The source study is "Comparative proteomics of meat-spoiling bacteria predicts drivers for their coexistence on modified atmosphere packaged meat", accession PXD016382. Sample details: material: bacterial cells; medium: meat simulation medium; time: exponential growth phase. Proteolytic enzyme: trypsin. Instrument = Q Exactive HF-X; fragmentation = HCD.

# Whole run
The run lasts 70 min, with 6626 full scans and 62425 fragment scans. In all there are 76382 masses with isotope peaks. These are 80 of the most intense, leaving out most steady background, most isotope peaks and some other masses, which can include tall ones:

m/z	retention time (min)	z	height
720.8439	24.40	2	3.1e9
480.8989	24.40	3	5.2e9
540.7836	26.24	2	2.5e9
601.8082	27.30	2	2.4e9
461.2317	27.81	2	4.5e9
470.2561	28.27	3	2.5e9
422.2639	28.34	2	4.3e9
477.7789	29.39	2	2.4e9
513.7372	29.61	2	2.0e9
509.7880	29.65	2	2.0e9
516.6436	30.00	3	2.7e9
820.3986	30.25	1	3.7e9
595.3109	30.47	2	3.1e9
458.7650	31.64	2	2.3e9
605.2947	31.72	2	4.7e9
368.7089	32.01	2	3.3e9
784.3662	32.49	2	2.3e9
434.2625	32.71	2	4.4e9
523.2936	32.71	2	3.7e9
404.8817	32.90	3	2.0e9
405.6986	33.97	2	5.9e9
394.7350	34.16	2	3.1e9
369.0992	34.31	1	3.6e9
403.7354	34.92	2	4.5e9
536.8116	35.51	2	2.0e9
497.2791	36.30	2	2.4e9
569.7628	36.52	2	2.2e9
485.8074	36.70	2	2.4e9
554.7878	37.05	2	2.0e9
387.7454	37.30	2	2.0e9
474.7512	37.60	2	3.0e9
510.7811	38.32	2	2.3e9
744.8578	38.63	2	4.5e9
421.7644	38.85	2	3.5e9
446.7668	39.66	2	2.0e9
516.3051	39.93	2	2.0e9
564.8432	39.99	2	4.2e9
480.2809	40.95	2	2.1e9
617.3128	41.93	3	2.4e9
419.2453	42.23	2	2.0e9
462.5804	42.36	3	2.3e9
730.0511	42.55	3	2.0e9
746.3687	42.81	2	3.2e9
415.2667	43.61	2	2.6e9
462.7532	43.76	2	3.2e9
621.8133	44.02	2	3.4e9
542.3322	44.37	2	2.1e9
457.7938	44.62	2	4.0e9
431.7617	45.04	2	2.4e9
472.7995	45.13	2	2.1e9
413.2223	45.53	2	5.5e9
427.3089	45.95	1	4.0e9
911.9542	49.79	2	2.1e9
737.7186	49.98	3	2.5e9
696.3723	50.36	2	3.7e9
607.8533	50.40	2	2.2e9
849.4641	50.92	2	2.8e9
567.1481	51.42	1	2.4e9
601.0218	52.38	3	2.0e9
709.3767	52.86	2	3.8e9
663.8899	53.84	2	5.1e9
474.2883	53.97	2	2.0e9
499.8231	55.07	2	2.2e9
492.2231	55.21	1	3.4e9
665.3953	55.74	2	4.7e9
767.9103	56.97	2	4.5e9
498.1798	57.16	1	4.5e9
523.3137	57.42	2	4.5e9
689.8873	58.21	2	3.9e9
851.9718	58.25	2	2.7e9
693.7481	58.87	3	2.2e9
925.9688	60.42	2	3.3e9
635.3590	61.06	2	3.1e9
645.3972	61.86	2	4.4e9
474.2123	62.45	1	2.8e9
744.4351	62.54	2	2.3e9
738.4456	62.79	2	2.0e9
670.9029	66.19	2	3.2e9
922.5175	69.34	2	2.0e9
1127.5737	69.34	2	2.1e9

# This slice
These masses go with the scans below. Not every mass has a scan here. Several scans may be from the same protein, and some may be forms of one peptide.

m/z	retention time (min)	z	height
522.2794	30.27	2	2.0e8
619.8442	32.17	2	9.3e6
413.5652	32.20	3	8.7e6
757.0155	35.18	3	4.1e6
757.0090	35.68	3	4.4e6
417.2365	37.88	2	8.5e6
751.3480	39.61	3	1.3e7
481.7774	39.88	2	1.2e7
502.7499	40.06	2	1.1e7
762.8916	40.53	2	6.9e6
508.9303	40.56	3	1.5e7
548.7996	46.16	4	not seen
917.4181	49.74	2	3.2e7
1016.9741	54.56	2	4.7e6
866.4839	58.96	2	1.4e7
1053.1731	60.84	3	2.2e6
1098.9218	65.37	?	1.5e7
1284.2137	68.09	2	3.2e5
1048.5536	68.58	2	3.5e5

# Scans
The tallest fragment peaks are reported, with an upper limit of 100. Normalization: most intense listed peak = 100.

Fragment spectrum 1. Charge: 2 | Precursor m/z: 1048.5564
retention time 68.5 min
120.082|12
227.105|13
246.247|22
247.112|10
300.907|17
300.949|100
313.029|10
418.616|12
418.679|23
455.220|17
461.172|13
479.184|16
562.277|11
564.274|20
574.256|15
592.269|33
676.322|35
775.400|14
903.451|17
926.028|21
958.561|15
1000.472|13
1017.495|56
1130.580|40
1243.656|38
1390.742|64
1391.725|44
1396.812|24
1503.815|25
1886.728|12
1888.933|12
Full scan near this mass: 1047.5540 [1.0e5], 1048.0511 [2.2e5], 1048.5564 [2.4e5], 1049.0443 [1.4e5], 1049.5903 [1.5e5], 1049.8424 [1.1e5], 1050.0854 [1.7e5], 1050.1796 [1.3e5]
Suggested sequence: EYADLIFLINQVNSWNR selected as M+1 (high)
Peak annotations: y4 = 562.277, y5 = 676.322, y6 = 775.400, y7 = 903.451, y8 = 1017.495, y9 = 1130.580, y10 = 1243.656, y11 = 1390.742, y12 = 1503.815, b4 = 479.184, b5 = 592.269, y8-NH3 = 1000.472, b4-H2O = 461.172, b5-H2O = 574.256, a5 = 564.274, F immonium = 120.082

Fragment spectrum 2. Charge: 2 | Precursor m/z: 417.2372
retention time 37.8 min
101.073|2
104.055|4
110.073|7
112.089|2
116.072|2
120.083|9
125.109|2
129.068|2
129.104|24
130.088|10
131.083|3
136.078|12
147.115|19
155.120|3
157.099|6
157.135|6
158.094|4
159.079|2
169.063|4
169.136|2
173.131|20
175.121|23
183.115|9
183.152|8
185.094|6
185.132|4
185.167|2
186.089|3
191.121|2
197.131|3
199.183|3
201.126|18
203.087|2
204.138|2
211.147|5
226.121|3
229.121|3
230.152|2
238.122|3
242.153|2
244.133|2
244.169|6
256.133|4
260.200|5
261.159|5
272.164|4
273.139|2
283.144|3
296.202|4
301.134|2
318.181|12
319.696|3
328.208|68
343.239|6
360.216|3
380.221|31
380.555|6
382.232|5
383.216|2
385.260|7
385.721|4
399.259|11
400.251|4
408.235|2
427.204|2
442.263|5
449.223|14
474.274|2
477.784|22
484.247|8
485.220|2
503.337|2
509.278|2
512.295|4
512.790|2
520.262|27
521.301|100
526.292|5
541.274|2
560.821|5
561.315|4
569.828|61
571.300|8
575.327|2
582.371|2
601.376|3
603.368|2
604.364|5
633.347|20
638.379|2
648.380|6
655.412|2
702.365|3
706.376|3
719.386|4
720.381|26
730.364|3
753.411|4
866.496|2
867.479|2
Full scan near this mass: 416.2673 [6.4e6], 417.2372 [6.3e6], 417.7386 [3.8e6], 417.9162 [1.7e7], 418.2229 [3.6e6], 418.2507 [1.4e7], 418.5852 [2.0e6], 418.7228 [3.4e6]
Suggested sequence: LSIAMGNK (high)
Peak annotations: y1 = 147.115, y2 = 261.159, y3 = 318.181, y4 = 449.223, y5 = 520.262, y6 = 633.347, y7 = 720.381, b2 = 201.126, y1-H2O = 129.104, y1-NH3 = 130.088, y2-NH3 = 244.133, y7-H2O = 702.365, b2-H2O = 183.115, b3-H2O = 296.202, a2 = 173.131, precursor-H2O 2+ = 408.235, int(SIA) = 272.164, M immonium = 104.055

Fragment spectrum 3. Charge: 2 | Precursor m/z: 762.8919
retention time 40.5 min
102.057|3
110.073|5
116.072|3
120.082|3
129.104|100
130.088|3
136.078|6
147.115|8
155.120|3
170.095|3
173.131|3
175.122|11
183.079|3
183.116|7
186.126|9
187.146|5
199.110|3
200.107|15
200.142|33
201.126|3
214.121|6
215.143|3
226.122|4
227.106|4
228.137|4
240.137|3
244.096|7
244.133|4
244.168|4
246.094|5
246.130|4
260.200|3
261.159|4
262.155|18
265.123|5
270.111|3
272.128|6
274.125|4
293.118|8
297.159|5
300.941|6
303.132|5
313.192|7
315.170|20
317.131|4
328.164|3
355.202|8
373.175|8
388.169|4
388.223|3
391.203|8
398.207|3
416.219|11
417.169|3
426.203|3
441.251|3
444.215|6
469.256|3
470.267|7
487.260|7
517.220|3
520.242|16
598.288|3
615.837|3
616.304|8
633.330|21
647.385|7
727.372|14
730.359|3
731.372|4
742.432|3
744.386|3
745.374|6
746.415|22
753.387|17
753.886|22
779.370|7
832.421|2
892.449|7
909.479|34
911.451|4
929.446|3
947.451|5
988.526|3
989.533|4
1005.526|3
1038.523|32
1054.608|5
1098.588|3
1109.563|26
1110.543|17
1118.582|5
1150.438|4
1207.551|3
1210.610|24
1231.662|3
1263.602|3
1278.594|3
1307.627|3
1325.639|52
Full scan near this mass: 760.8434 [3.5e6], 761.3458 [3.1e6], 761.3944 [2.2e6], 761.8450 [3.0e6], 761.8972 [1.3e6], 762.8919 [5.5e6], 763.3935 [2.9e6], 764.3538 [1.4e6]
Suggested sequence: AKDTAEYIIEESR (high)
Peak annotations: y1 = 175.122, y2 = 262.155, y3 = 391.203, y4 = 520.242, y5 = 633.330, y6 = 746.415, y7 = 909.479, y8 = 1038.523, y9 = 1109.563, y10 = 1210.610, y11 = 1325.639, y12 2+ = 727.372, b2 = 200.142, b3 = 315.170, b4 = 416.219, b5 = 487.260, b6 = 616.304, b7 = 779.370, b8 = 892.449, y11-H2O = 1307.627, b2-NH3 = 183.116, b3-H2O = 297.159, b4-H2O = 398.207, b6-H2O = 598.288, a4 = 388.223, precursor-H2O 2+ = 753.886, int(KD) = 244.133, int(EY-CO) = 265.123, int(EY) = 293.118, int(DTAE) = 417.169, E immonium = 102.057, Y immonium = 136.078

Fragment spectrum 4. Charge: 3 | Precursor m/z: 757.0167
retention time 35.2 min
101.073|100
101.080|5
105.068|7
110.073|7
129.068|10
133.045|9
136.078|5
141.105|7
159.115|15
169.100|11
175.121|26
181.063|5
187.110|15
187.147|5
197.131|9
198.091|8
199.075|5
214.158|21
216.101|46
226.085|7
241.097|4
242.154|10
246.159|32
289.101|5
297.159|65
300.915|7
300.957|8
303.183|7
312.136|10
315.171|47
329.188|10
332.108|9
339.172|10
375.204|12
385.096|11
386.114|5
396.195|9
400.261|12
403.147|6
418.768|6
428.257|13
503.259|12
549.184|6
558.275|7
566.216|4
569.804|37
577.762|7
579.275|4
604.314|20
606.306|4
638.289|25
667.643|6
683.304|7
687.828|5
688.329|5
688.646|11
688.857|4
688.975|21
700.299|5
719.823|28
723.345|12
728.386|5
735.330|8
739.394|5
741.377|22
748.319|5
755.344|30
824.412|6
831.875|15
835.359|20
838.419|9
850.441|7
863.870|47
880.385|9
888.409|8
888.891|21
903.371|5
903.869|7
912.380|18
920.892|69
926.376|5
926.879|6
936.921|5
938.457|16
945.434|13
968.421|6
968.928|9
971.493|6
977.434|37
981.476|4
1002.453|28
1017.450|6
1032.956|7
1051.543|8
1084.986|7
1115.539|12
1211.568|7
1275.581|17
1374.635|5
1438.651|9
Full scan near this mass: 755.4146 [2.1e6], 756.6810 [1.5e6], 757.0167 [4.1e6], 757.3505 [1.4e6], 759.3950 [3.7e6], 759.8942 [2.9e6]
Suggested sequence: VSQINGC[Carbamidomethyl]AYC[Carbamidomethyl]INM[Oxidation]HTQEAR selected as M+1 (high)
Peak annotations: y1 = 175.121, y2 = 246.159, y3 = 375.204, y4 = 503.259, y5 = 604.314, y6 = 741.377, y7 = 888.409, y8 = 1002.453, y9 = 1115.539, y9 2+ = 558.275, y10 = 1275.581, y10 2+ = 638.289, y11 = 1438.651, y11 2+ = 719.823, y12 2+ = 755.344, y13 2+ = 835.359, y14 2+ = 863.870, y15 2+ = 920.892, y16 2+ = 977.434, y18 2+ = 1084.986, b2 = 187.110, b3 = 315.171, b4 = 428.257, y7-CH4SO = 824.412, y8-CH4SO = 938.457, y9-CH4SO = 1051.543, y10-CH4SO = 1211.568, y11-CH4SO = 1374.635, y11-CH4SO 2+ = 687.828, y12-CH4SO 2+ = 723.345, y14-CH4SO 2+ = 831.875, y15-CH4SO 2+ = 888.891, y15-NH3 2+ = 912.380, y16-CH4SO 2+ = 945.434, y16-H2O 2+ = 968.421, y16-NH3 2+ = 968.928, y17-NH3 2+ = 1032.956, b2-H2O = 169.100, b3-H2O = 297.159, a2 = 159.115, a4 = 400.261, int(SQ-H2O) = 198.091, int(QI-CO) = 214.158, int(SQ) = 216.101, int(QI) = 242.154, int(GC[Carbamidomethyl]A) = 289.101, int(SQI) = 329.188, int(NGC[Carbamidomethyl]) = 332.108, int(NGC[Carbamidomethyl]A) = 403.147, Q immonium = 101.073, H immonium = 110.073, C(cam) immonium = 133.045, Y immonium = 136.078, y11-CH4SO 2+ iso1 = 688.329

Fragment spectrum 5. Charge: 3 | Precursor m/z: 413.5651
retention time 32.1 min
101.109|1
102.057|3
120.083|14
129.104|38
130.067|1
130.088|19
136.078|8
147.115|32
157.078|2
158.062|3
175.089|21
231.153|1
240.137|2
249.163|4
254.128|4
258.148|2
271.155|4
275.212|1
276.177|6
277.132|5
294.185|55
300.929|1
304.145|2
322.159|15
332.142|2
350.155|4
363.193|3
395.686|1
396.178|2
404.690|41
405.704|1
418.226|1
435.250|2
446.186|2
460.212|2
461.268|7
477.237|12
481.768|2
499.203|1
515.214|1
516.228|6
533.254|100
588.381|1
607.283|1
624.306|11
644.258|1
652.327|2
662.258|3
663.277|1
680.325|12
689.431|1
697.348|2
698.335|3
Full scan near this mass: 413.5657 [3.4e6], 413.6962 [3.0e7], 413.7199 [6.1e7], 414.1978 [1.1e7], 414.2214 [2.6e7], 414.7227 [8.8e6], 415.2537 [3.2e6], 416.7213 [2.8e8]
Suggested sequence: YLGSETALEKK (fairly high)
Peak annotations: y1 = 147.115, y2 = 275.212, y5 = 588.381, y6 = 689.431, y9 2+ = 481.768, y1-H2O = 129.104, y1-NH3 = 130.088, a2 = 249.163, K immonium = 101.109, E immonium = 102.057, Y immonium = 136.078

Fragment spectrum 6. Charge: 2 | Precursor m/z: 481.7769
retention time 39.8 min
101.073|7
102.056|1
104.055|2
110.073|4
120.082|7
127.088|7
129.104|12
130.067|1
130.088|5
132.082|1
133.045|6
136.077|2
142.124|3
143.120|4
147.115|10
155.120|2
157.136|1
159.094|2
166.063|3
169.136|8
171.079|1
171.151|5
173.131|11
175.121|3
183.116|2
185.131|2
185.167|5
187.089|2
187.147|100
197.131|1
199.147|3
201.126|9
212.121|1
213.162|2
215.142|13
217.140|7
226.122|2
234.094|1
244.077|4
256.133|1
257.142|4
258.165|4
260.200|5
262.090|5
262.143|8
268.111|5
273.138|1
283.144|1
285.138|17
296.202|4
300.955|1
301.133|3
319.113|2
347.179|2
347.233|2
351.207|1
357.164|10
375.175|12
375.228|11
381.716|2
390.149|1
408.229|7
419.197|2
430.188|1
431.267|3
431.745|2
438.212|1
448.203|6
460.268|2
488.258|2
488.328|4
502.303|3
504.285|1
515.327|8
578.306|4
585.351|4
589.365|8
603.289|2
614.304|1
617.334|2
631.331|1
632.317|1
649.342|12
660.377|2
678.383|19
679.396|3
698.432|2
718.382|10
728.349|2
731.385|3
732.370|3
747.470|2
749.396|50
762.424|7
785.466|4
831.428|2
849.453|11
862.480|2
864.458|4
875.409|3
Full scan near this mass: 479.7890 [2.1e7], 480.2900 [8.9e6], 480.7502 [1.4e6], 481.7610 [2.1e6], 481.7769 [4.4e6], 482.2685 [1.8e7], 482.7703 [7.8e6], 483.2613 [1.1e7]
Compared with scan 2, this peptide measures about 129.08 Da heavier. The peaks in common include scan 2's b2. Moved by the same mass: that scan's y4 to 578.306 (y5 here), y5 to 649.342 (y6 here), y6 to 762.424 (y7 here), y7 to 849.453 (y8 here).
Suggested sequence: LSIAM[Oxidation]GNKI (fairly high)
Peak annotations: y2 = 260.200, y4 = 431.267, y5 = 578.306, y6 = 649.342, y7 = 762.424, y7 2+ = 381.716, y8 = 849.453, b2 = 201.126, y6-NH3 = 632.317, y7-CH4SO = 698.432, y8-CH4SO = 785.466, b2-H2O = 183.116, b3-H2O = 296.202, a2 = 173.131, M immonium = 104.055

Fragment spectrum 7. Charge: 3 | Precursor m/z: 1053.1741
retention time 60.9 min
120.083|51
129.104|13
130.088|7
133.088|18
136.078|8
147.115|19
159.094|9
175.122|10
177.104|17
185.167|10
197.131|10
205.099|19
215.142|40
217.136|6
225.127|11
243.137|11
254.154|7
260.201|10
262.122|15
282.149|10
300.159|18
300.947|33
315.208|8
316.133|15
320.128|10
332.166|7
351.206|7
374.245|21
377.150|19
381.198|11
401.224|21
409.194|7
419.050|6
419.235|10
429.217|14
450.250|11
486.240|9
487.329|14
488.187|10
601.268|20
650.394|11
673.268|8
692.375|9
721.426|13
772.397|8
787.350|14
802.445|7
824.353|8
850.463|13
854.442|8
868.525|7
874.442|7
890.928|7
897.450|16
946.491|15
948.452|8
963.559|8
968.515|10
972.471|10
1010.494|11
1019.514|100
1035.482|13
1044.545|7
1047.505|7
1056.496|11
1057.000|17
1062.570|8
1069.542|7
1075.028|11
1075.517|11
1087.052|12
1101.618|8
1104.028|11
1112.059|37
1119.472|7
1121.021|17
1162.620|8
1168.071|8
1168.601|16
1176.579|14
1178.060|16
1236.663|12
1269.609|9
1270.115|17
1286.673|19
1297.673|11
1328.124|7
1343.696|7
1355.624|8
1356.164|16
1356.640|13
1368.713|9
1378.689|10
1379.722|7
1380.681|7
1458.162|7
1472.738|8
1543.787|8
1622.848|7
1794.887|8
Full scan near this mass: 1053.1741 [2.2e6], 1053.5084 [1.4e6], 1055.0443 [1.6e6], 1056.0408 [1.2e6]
Suggested sequence: EIGFGDWEGQPFSYAEENHLEAYINLK selected as M+1 (high)
Peak annotations: y1 = 147.115, y2 = 260.201, y3 = 374.245, y4 = 487.329, y5 = 650.394, y6 = 721.426, y7 = 850.463, y8 = 963.559, y11 = 1343.696, y12 = 1472.738, y13 = 1543.787, y13 2+ = 772.397, y15 2+ = 897.450, y17 2+ = 1019.514, y19 2+ = 1112.059, y20 2+ = 1176.579, y21 2+ = 1269.609, y23 2+ = 1355.624, b2 = 243.137, b3 = 300.159, b10 = 1119.472, y1-H2O = 129.104, y1-NH3 = 130.088, y17-H2O 2+ = 1010.494, y18-NH3 2+ = 1075.028, y20-NH3 2+ = 1168.071, b2-H2O = 225.127, b3-H2O = 282.149, b4-H2O = 429.217, b5-H2O = 486.240, b6-H2O = 601.268, b7-H2O = 787.350, a2 = 215.142, int(GF-CO) = 177.104, int(GF) = 205.099, int(GFG) = 262.122, int(WE) = 316.133, int(FGD) = 320.128, int(PFS) = 332.166, int(GFGD) = 377.150, F immonium = 120.083, Y immonium = 136.078, W immonium = 159.094, y21 2+ iso1 = 1270.115

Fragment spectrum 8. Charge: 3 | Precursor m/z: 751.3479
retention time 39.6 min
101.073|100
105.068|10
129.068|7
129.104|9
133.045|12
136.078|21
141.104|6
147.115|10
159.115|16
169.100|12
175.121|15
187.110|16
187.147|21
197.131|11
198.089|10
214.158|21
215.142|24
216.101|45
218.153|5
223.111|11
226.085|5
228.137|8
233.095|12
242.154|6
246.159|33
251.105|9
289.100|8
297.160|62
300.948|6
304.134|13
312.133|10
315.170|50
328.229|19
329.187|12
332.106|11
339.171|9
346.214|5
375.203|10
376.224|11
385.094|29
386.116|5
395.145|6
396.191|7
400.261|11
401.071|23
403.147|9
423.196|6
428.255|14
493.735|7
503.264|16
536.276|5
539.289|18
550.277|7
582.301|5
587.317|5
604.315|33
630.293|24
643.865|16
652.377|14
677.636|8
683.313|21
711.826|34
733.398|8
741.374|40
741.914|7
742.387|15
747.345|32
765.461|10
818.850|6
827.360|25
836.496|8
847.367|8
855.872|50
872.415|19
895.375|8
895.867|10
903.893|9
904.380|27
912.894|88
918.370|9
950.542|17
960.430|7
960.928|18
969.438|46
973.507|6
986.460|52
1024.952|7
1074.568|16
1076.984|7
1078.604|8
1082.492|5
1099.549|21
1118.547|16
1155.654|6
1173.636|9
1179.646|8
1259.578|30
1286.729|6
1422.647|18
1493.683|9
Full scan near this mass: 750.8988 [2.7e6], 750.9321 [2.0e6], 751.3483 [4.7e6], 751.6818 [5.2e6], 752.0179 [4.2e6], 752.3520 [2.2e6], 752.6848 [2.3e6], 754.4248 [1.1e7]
Suggested sequence: VSQINGC[Carbamidomethyl]AYC[Carbamidomethyl]INMHTQEAR (high)
Peak annotations: y1 = 175.121, y2 = 246.159, y3 = 375.203, y4 = 503.264, y5 = 604.315, y6 = 741.374, y7 = 872.415, y8 = 986.460, y8 2+ = 493.735, y9 = 1099.549, y9 2+ = 550.277, y10 = 1259.578, y10 2+ = 630.293, y11 = 1422.647, y11 2+ = 711.826, y12 = 1493.683, y12 2+ = 747.345, y13 2+ = 827.360, y14 2+ = 855.872, y15 2+ = 912.894, y16 2+ = 969.438, y18 2+ = 1076.984, b2 = 187.110, b3 = 315.170, b4 = 428.255, y13-NH3 2+ = 818.850, y14-NH3 2+ = 847.367, y15-H2O 2+ = 903.893, y15-NH3 2+ = 904.380, y16-H2O 2+ = 960.430, y16-NH3 2+ = 960.928, y17-NH3 2+ = 1024.952, b2-H2O = 169.100, b3-H2O = 297.160, b6-NH3 = 582.301, a2 = 159.115, a4 = 400.261, int(SQ-H2O) = 198.089, int(QI-CO) = 214.158, int(SQ) = 216.101, int(IN) = 228.137, int(QI) = 242.154, int(GC[Carbamidomethyl]A) = 289.100, int(SQI) = 329.187, int(NGC[Carbamidomethyl]) = 332.106, int(C[Carbamidomethyl]AY) = 395.145, int(NGC[Carbamidomethyl]A) = 403.147, Q immonium = 101.073, C(cam) immonium = 133.045, Y immonium = 136.078
Probable co-eluting peptide: YSATQNAIIYTQK [z=2] - y1 = 147.115, b2 = 251.105, y3 = 376.224, b4 = 423.196, y4 = 539.289, y5 = 652.377, y6 = 765.461, y7 = 836.496, y8 = 950.542, y9 = 1078.604, y10 = 1179.646

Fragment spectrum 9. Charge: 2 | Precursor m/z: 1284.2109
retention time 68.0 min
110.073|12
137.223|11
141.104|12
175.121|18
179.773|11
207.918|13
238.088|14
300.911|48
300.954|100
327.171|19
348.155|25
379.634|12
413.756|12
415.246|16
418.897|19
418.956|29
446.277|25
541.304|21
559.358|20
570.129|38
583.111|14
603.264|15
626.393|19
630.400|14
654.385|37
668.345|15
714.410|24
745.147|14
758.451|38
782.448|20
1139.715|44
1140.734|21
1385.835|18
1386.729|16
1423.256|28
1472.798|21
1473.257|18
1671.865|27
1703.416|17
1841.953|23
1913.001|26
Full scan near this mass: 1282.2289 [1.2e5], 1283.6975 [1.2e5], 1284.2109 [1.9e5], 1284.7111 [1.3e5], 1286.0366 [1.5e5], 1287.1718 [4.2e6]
Suggested sequence: no reliable match

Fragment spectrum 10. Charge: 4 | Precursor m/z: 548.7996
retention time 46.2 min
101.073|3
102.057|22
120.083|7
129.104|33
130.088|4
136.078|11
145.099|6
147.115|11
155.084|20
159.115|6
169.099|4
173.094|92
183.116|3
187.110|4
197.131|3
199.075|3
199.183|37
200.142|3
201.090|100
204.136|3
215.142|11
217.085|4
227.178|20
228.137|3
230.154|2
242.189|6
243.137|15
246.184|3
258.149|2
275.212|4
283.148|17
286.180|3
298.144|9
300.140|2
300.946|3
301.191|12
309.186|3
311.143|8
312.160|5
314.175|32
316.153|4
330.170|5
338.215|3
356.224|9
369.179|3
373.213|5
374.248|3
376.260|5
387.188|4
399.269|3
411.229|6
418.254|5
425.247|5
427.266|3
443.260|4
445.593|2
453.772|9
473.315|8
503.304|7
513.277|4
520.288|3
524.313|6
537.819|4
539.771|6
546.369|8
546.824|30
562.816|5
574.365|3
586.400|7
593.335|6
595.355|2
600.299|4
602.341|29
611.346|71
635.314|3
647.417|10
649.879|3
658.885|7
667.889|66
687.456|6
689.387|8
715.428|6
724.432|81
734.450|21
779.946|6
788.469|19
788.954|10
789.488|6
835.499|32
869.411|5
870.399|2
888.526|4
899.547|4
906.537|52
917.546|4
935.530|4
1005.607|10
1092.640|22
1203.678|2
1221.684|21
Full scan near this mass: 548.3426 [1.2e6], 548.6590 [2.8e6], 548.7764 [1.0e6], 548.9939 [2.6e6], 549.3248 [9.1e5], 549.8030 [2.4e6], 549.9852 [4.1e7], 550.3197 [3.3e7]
Suggested sequence: not identified

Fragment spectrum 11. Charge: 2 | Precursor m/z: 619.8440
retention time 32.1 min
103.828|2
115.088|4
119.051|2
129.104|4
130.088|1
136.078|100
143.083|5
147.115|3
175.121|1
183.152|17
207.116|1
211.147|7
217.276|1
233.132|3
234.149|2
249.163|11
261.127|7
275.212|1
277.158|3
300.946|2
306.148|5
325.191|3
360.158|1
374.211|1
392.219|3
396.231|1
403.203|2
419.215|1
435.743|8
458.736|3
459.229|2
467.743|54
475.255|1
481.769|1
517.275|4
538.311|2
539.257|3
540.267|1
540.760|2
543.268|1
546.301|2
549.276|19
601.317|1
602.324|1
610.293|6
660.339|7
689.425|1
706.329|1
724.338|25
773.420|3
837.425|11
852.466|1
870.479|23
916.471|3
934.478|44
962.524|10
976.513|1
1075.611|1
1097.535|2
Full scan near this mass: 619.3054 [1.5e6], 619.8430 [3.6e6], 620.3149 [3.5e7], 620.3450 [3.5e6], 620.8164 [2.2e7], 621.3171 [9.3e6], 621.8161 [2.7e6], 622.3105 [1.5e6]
The same neutral mass as scan 5, in a different charge state and at about the same time. Recurring here: that scan's y1, y2, y6 and y9 2+.
Suggested sequence: YLGSETALEKK (high)
Peak annotations: y1 = 147.115, y2 = 275.212, y6 = 689.425, y9 = 962.524, y9 2+ = 481.769, y10 = 1075.611, y10 2+ = 538.311, b2 = 277.158, y1-H2O = 129.104, y1-NH3 = 130.088, b4-H2O = 403.203, a2 = 249.163, Y immonium = 136.078
Probable co-eluting peptide: AAYPINAM[Oxidation]GTSK [z=2] - b2 = 143.083, y2 = 234.149, b3 = 306.148, y4 = 392.219, y5 = 539.257, y6 = 610.293, y7 = 724.338, y8 = 837.425, y9 = 934.478

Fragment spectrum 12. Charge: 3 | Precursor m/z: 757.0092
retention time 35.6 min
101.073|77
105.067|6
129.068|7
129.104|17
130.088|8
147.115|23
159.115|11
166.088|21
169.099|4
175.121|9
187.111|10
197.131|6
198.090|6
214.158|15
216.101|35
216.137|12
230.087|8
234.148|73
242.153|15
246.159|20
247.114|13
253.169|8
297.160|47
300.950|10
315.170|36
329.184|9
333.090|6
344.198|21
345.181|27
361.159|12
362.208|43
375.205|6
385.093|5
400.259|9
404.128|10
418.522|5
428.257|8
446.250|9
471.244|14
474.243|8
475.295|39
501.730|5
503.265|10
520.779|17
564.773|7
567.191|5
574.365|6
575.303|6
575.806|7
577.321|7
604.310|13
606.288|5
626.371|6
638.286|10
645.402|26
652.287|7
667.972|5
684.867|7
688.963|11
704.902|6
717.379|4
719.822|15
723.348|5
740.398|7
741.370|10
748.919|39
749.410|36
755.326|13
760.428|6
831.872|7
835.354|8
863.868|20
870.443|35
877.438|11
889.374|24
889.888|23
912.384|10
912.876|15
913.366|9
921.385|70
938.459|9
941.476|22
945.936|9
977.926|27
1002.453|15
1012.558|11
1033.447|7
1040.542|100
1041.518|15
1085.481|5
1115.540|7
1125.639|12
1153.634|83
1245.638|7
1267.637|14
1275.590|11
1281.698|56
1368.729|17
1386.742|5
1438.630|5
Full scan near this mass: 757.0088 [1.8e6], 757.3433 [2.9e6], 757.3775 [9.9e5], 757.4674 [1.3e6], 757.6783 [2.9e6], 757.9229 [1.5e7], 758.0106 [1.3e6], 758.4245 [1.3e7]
Relative to scan 8, the neutral mass is about 16.98 Da heavier. The peaks in common include scan 8's b3, b4, y1, y2, y3, y4, y5 and y6. Moved by the same mass, divided by the ion's charge: that scan's y15 2+ to 921.385, y16 2+ to 977.926, y18 2+ to 1085.481.
Suggested sequence: VSQIN[Deamidated]GC[Carbamidomethyl]AYC[Carbamidomethyl]INM[Oxidation]HTQEAR (high)
Peak annotations: y1 = 175.121, y2 = 246.159, y3 = 375.205, y4 = 503.265, y5 = 604.310, y6 = 741.370, y8 = 1002.453, y8 2+ = 501.730, y9 = 1115.540, y10 = 1275.590, y10 2+ = 638.286, y11 = 1438.630, y11 2+ = 719.822, y13 2+ = 835.354, y14 2+ = 863.868, y15 2+ = 921.385, y16 2+ = 977.926, y16 3+ = 652.287, y18 2+ = 1085.481, b2 = 187.111, b3 = 315.170, b4 = 428.257, y8-CH4SO = 938.459, y10-CH4SO 2+ = 606.288, y14-CH4SO 2+ = 831.872, y15-H2O 2+ = 912.384, y15-NH3 2+ = 912.876, y17-NH3 2+ = 1033.447, b2-H2O = 169.099, b3-H2O = 297.160, a2 = 159.115, a4 = 400.259, int(SQI) = 329.184, int(N[Deamidated]GC[Carbamidomethyl]) = 333.090, int(N[Deamidated]GC[Carbamidomethyl]A) = 404.128, Q immonium = 101.073

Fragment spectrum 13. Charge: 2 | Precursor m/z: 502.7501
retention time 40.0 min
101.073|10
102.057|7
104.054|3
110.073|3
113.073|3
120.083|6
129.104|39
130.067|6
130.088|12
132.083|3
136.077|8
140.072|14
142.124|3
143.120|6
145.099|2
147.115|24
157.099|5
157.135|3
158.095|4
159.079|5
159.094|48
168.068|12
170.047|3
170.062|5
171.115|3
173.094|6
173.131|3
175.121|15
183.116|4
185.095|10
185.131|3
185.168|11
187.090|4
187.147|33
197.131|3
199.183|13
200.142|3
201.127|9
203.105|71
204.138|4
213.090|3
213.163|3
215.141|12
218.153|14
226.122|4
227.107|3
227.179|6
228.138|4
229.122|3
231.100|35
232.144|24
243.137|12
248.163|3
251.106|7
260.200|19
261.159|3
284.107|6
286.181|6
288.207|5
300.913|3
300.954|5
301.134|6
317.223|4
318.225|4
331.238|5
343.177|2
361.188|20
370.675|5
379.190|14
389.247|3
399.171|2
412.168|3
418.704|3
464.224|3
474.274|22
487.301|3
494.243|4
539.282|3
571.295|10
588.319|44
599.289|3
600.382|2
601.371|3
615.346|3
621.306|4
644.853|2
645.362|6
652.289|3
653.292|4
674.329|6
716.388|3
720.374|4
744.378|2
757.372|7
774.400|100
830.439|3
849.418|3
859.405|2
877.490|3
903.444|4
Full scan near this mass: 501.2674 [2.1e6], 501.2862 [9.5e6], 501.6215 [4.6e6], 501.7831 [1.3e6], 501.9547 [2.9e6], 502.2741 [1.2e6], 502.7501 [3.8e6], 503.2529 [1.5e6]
Suggested sequence: TEWNLEGR (high)
Peak annotations: y1 = 175.121, y2 = 232.144, y3 = 361.188, y4 = 474.274, y5 = 588.319, y6 = 774.400, y7 = 903.444, b2 = 231.100, y1-NH3 = 158.095, y3-H2O = 343.177, y5-NH3 = 571.295, y6-NH3 = 757.372, y6-NH3 2+ = 379.190, b2-H2O = 213.090, b3-H2O = 399.171, a2 = 203.105, int(NL-CO) = 200.142, int(LE-CO) = 215.141, int(NL) = 228.138, int(LE) = 243.137, int(WN) = 301.134, E immonium = 102.057, W immonium = 159.094

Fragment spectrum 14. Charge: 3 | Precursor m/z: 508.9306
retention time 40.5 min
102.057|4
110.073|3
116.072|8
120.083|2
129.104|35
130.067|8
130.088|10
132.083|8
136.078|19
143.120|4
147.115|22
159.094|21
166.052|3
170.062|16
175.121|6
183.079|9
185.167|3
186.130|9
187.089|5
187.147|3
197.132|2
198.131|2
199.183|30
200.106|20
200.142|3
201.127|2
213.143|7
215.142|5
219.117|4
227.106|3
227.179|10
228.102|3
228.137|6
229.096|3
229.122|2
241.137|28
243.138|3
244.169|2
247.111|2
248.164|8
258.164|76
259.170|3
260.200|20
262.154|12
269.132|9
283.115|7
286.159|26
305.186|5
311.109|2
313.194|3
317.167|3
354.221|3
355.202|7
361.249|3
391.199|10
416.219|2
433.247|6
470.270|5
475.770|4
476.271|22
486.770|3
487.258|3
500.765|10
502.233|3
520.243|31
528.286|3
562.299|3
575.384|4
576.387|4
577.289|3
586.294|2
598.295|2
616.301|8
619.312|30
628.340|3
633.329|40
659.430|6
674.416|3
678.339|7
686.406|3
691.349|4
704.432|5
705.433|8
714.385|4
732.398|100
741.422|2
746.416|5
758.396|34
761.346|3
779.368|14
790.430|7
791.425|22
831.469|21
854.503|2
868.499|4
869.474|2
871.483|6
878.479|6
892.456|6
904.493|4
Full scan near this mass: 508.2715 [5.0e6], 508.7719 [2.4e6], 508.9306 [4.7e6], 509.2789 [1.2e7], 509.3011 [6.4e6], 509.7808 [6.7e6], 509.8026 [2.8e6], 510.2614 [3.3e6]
The same neutral mass as scan 3, at another charge and at about the same time. The peaks in common include scan 3's b7, b8, y1, y2, y3, y4, y5 and y6.
Suggested sequence: AKDTAEYIIEESR (high)
Peak annotations: y1 = 175.121, y2 = 262.154, y3 = 391.199, y4 = 520.243, y5 = 633.329, y5 2+ = 317.167, y6 = 746.416, b2 = 200.142, b4 = 416.219, b5 = 487.258, b6 = 616.301, b7 = 779.368, b8 = 892.456, y4-H2O = 502.233, b6-H2O = 598.295, E immonium = 102.057, Y immonium = 136.078
Probable co-eluting peptide: WVLGEQSAK [z=2] - y1 = 147.115, b2 = 286.159, y3 = 305.186, y4 = 433.247, y6 = 619.312, y7 = 732.398, y8 = 831.469

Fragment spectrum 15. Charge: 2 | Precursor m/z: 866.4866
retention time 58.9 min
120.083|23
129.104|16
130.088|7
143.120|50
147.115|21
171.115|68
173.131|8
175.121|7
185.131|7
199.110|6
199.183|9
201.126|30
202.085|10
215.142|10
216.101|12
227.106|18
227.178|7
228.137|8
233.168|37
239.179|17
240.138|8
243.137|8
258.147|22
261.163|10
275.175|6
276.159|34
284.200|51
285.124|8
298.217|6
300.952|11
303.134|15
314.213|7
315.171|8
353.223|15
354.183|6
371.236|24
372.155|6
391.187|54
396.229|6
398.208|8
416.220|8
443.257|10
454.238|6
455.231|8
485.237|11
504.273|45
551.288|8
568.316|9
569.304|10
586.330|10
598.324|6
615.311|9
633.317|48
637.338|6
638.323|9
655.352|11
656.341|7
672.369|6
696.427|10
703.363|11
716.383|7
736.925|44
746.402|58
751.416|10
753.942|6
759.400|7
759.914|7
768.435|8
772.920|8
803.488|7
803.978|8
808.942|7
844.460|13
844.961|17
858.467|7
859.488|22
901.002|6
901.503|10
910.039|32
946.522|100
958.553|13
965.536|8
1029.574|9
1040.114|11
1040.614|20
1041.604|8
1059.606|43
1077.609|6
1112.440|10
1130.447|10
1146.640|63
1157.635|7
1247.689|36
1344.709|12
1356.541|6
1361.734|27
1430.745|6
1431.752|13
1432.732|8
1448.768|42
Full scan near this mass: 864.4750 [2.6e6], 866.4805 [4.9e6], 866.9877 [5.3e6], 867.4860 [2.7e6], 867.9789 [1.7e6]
Suggested sequence: GLLSNTSISILEIDEK (high)
Peak annotations: y1 = 147.115, y2 = 276.159, y3 = 391.187, y4 = 504.273, y5 = 633.317, y6 = 746.402, y7 = 859.488, y8 = 946.522, y9 = 1059.606, y10 = 1146.640, y11 = 1247.689, y12 = 1361.734, y13 = 1448.768, b2 = 171.115, b3 = 284.200, b4 = 371.236, b6 = 586.330, y1-H2O = 129.104, y1-NH3 = 130.088, y2-H2O = 258.147, y5-H2O = 615.311, y9-H2O = 1041.604, y12-NH3 = 1344.709, y12-H2O 2+ = 672.369, y13-H2O = 1430.745, y13-NH3 = 1431.752, y14-NH3 2+ = 772.920, b4-H2O = 353.223, b6-H2O = 568.316, b6-NH3 = 569.304, b7-H2O = 655.352, b8-H2O = 768.435, a2 = 143.120, int(LS-CO) = 173.131, int(LL-CO) = 199.183, int(LS) = 201.126, int(SN) = 202.085, int(LE-CO) = 215.142, int(NT) = 216.101, int(LL) = 227.178, int(LE) = 243.137, int(SNT-H2O) = 285.124, int(SNT) = 303.134, int(LLS) = 314.213, int(LSN) = 315.171, int(LSNT) = 416.220, int(SILE) = 443.257

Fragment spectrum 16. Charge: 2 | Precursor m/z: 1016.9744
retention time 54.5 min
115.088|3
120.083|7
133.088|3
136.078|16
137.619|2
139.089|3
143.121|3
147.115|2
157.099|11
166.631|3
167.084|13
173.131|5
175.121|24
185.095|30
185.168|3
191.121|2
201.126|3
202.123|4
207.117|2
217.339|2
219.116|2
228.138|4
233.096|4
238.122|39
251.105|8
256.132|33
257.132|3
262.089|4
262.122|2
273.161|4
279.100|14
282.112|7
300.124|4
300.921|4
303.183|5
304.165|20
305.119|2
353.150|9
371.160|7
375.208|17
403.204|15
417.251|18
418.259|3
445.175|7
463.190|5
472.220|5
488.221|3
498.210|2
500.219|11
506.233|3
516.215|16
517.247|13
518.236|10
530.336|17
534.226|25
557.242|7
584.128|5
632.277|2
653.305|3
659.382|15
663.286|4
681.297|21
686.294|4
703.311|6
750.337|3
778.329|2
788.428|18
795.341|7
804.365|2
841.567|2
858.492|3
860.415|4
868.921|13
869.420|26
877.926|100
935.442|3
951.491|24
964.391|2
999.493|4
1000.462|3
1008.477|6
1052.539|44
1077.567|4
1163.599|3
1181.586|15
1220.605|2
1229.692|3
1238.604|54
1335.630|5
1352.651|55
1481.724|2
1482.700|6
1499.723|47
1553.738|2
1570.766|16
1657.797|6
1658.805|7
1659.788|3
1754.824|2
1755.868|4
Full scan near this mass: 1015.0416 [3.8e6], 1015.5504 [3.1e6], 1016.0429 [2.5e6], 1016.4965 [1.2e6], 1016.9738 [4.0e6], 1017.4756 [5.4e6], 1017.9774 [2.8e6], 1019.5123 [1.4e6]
Suggested sequence: YDPSAFNGETYEELIER (high)
Peak annotations: y1 = 175.121, y2 = 304.165, y3 = 417.251, y4 = 530.336, y5 = 659.382, y6 = 788.428, y7 = 951.491, y8 = 1052.539, y9 = 1181.586, y10 = 1238.604, y11 = 1352.651, y12 = 1499.723, y13 = 1570.766, y14 = 1657.797, y15 2+ = 877.926, y16 2+ = 935.442, b2 = 279.100, b4 = 463.190, b5 = 534.226, b6 = 681.297, b7 = 795.341, y10-H2O = 1220.605, y11-NH3 = 1335.630, y12-H2O = 1481.724, y12-NH3 = 1482.700, y13-NH3 = 1553.738, y15-H2O 2+ = 868.921, y15-NH3 2+ = 869.420, b4-H2O = 445.175, b5-H2O = 516.215, b6-H2O = 663.286, a2 = 251.105, a5 = 506.233, a6 = 653.305, int(PS-CO) = 157.099, int(PS-H2O) = 167.084, int(PS) = 185.095, int(AF-CO) = 191.121, int(AF) = 219.116, int(PSA-H2O) = 238.122, int(PSA) = 256.132, int(FN) = 262.122, int(DPS-H2O) = 282.112, int(DPS) = 300.124, int(DPSA) = 371.160, int(PSAF) = 403.204, int(PSAFN) = 517.247, F immonium = 120.083, Y immonium = 136.078, y14 iso1 = 1658.805

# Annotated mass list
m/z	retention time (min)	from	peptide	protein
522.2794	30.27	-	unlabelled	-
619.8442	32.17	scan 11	YLGSETALEKK	Carboxymuconolactone decarboxylase family protein (A0AAW9JTF1)
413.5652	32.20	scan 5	YLGSETALEKK	Carboxymuconolactone decarboxylase family protein (A0AAW9JTF1)
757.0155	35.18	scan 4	VSQINGC[Carbamidomethyl]AYC[Carbamidomethyl]INM[Oxidation]HTQEAR selected as M+1	Carboxymuconolactone decarboxylase family protein (A0AAW9JTF1)
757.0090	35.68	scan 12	VSQIN[Deamidated]GC[Carbamidomethyl]AYC[Carbamidomethyl]INM[Oxidation]HTQEAR	Carboxymuconolactone decarboxylase family protein (A0AAW9JTF1)
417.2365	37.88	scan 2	LSIAMGNK	Carboxymuconolactone decarboxylase family protein (A0AAW9JTF1)
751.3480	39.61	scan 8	VSQINGC[Carbamidomethyl]AYC[Carbamidomethyl]INMHTQEAR	Carboxymuconolactone decarboxylase family protein (A0AAW9JTF1)
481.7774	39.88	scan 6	LSIAM[Oxidation]GNKI	Carboxymuconolactone decarboxylase family protein (A0AAW9JTF1)
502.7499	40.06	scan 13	TEWNLEGR	Histidine phosphatase family protein (A0AAW9JXI5)
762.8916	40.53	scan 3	AKDTAEYIIEESR	Histidine phosphatase family protein (A0AAW9JXI5)
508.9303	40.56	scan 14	AKDTAEYIIEESR	Histidine phosphatase family protein (A0AAW9JXI5)
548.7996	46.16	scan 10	unlabelled	-
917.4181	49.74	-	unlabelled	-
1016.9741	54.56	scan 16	YDPSAFNGETYEELIER	Histidine phosphatase family protein (A0AAW9JXI5)
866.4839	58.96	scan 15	GLLSNTSISILEIDEK	Histidine phosphatase family protein (A0AAW9JXI5)
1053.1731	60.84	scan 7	EIGFGDWEGQPFSYAEENHLEAYINLK selected as M+1	Histidine phosphatase family protein (A0AAW9JXI5)
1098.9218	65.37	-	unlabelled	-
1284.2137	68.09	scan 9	unlabelled	-
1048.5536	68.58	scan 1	EYADLIFLINQVNSWNR selected as M+1	Carboxymuconolactone decarboxylase family protein (A0AAW9JTF1)

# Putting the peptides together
- Scans 1, 2, 4, 5, 6, 8, 11 and 12: 5 peptides of Carboxymuconolactone decarboxylase family protein (RAK27_09100, A0AAW9JTF1). These scans cover residues 24-34, 43-61 and 120-145 of its 145 residues.
- Scans 3, 7, 13, 14, 15 and 16: 5 peptides of Histidine phosphatase family protein (RAK27_15150, A0AAW9JXI5). These scans cover residues 12-19, 60-72, 85-111, 117-133 and 178-193 of its 210 residues.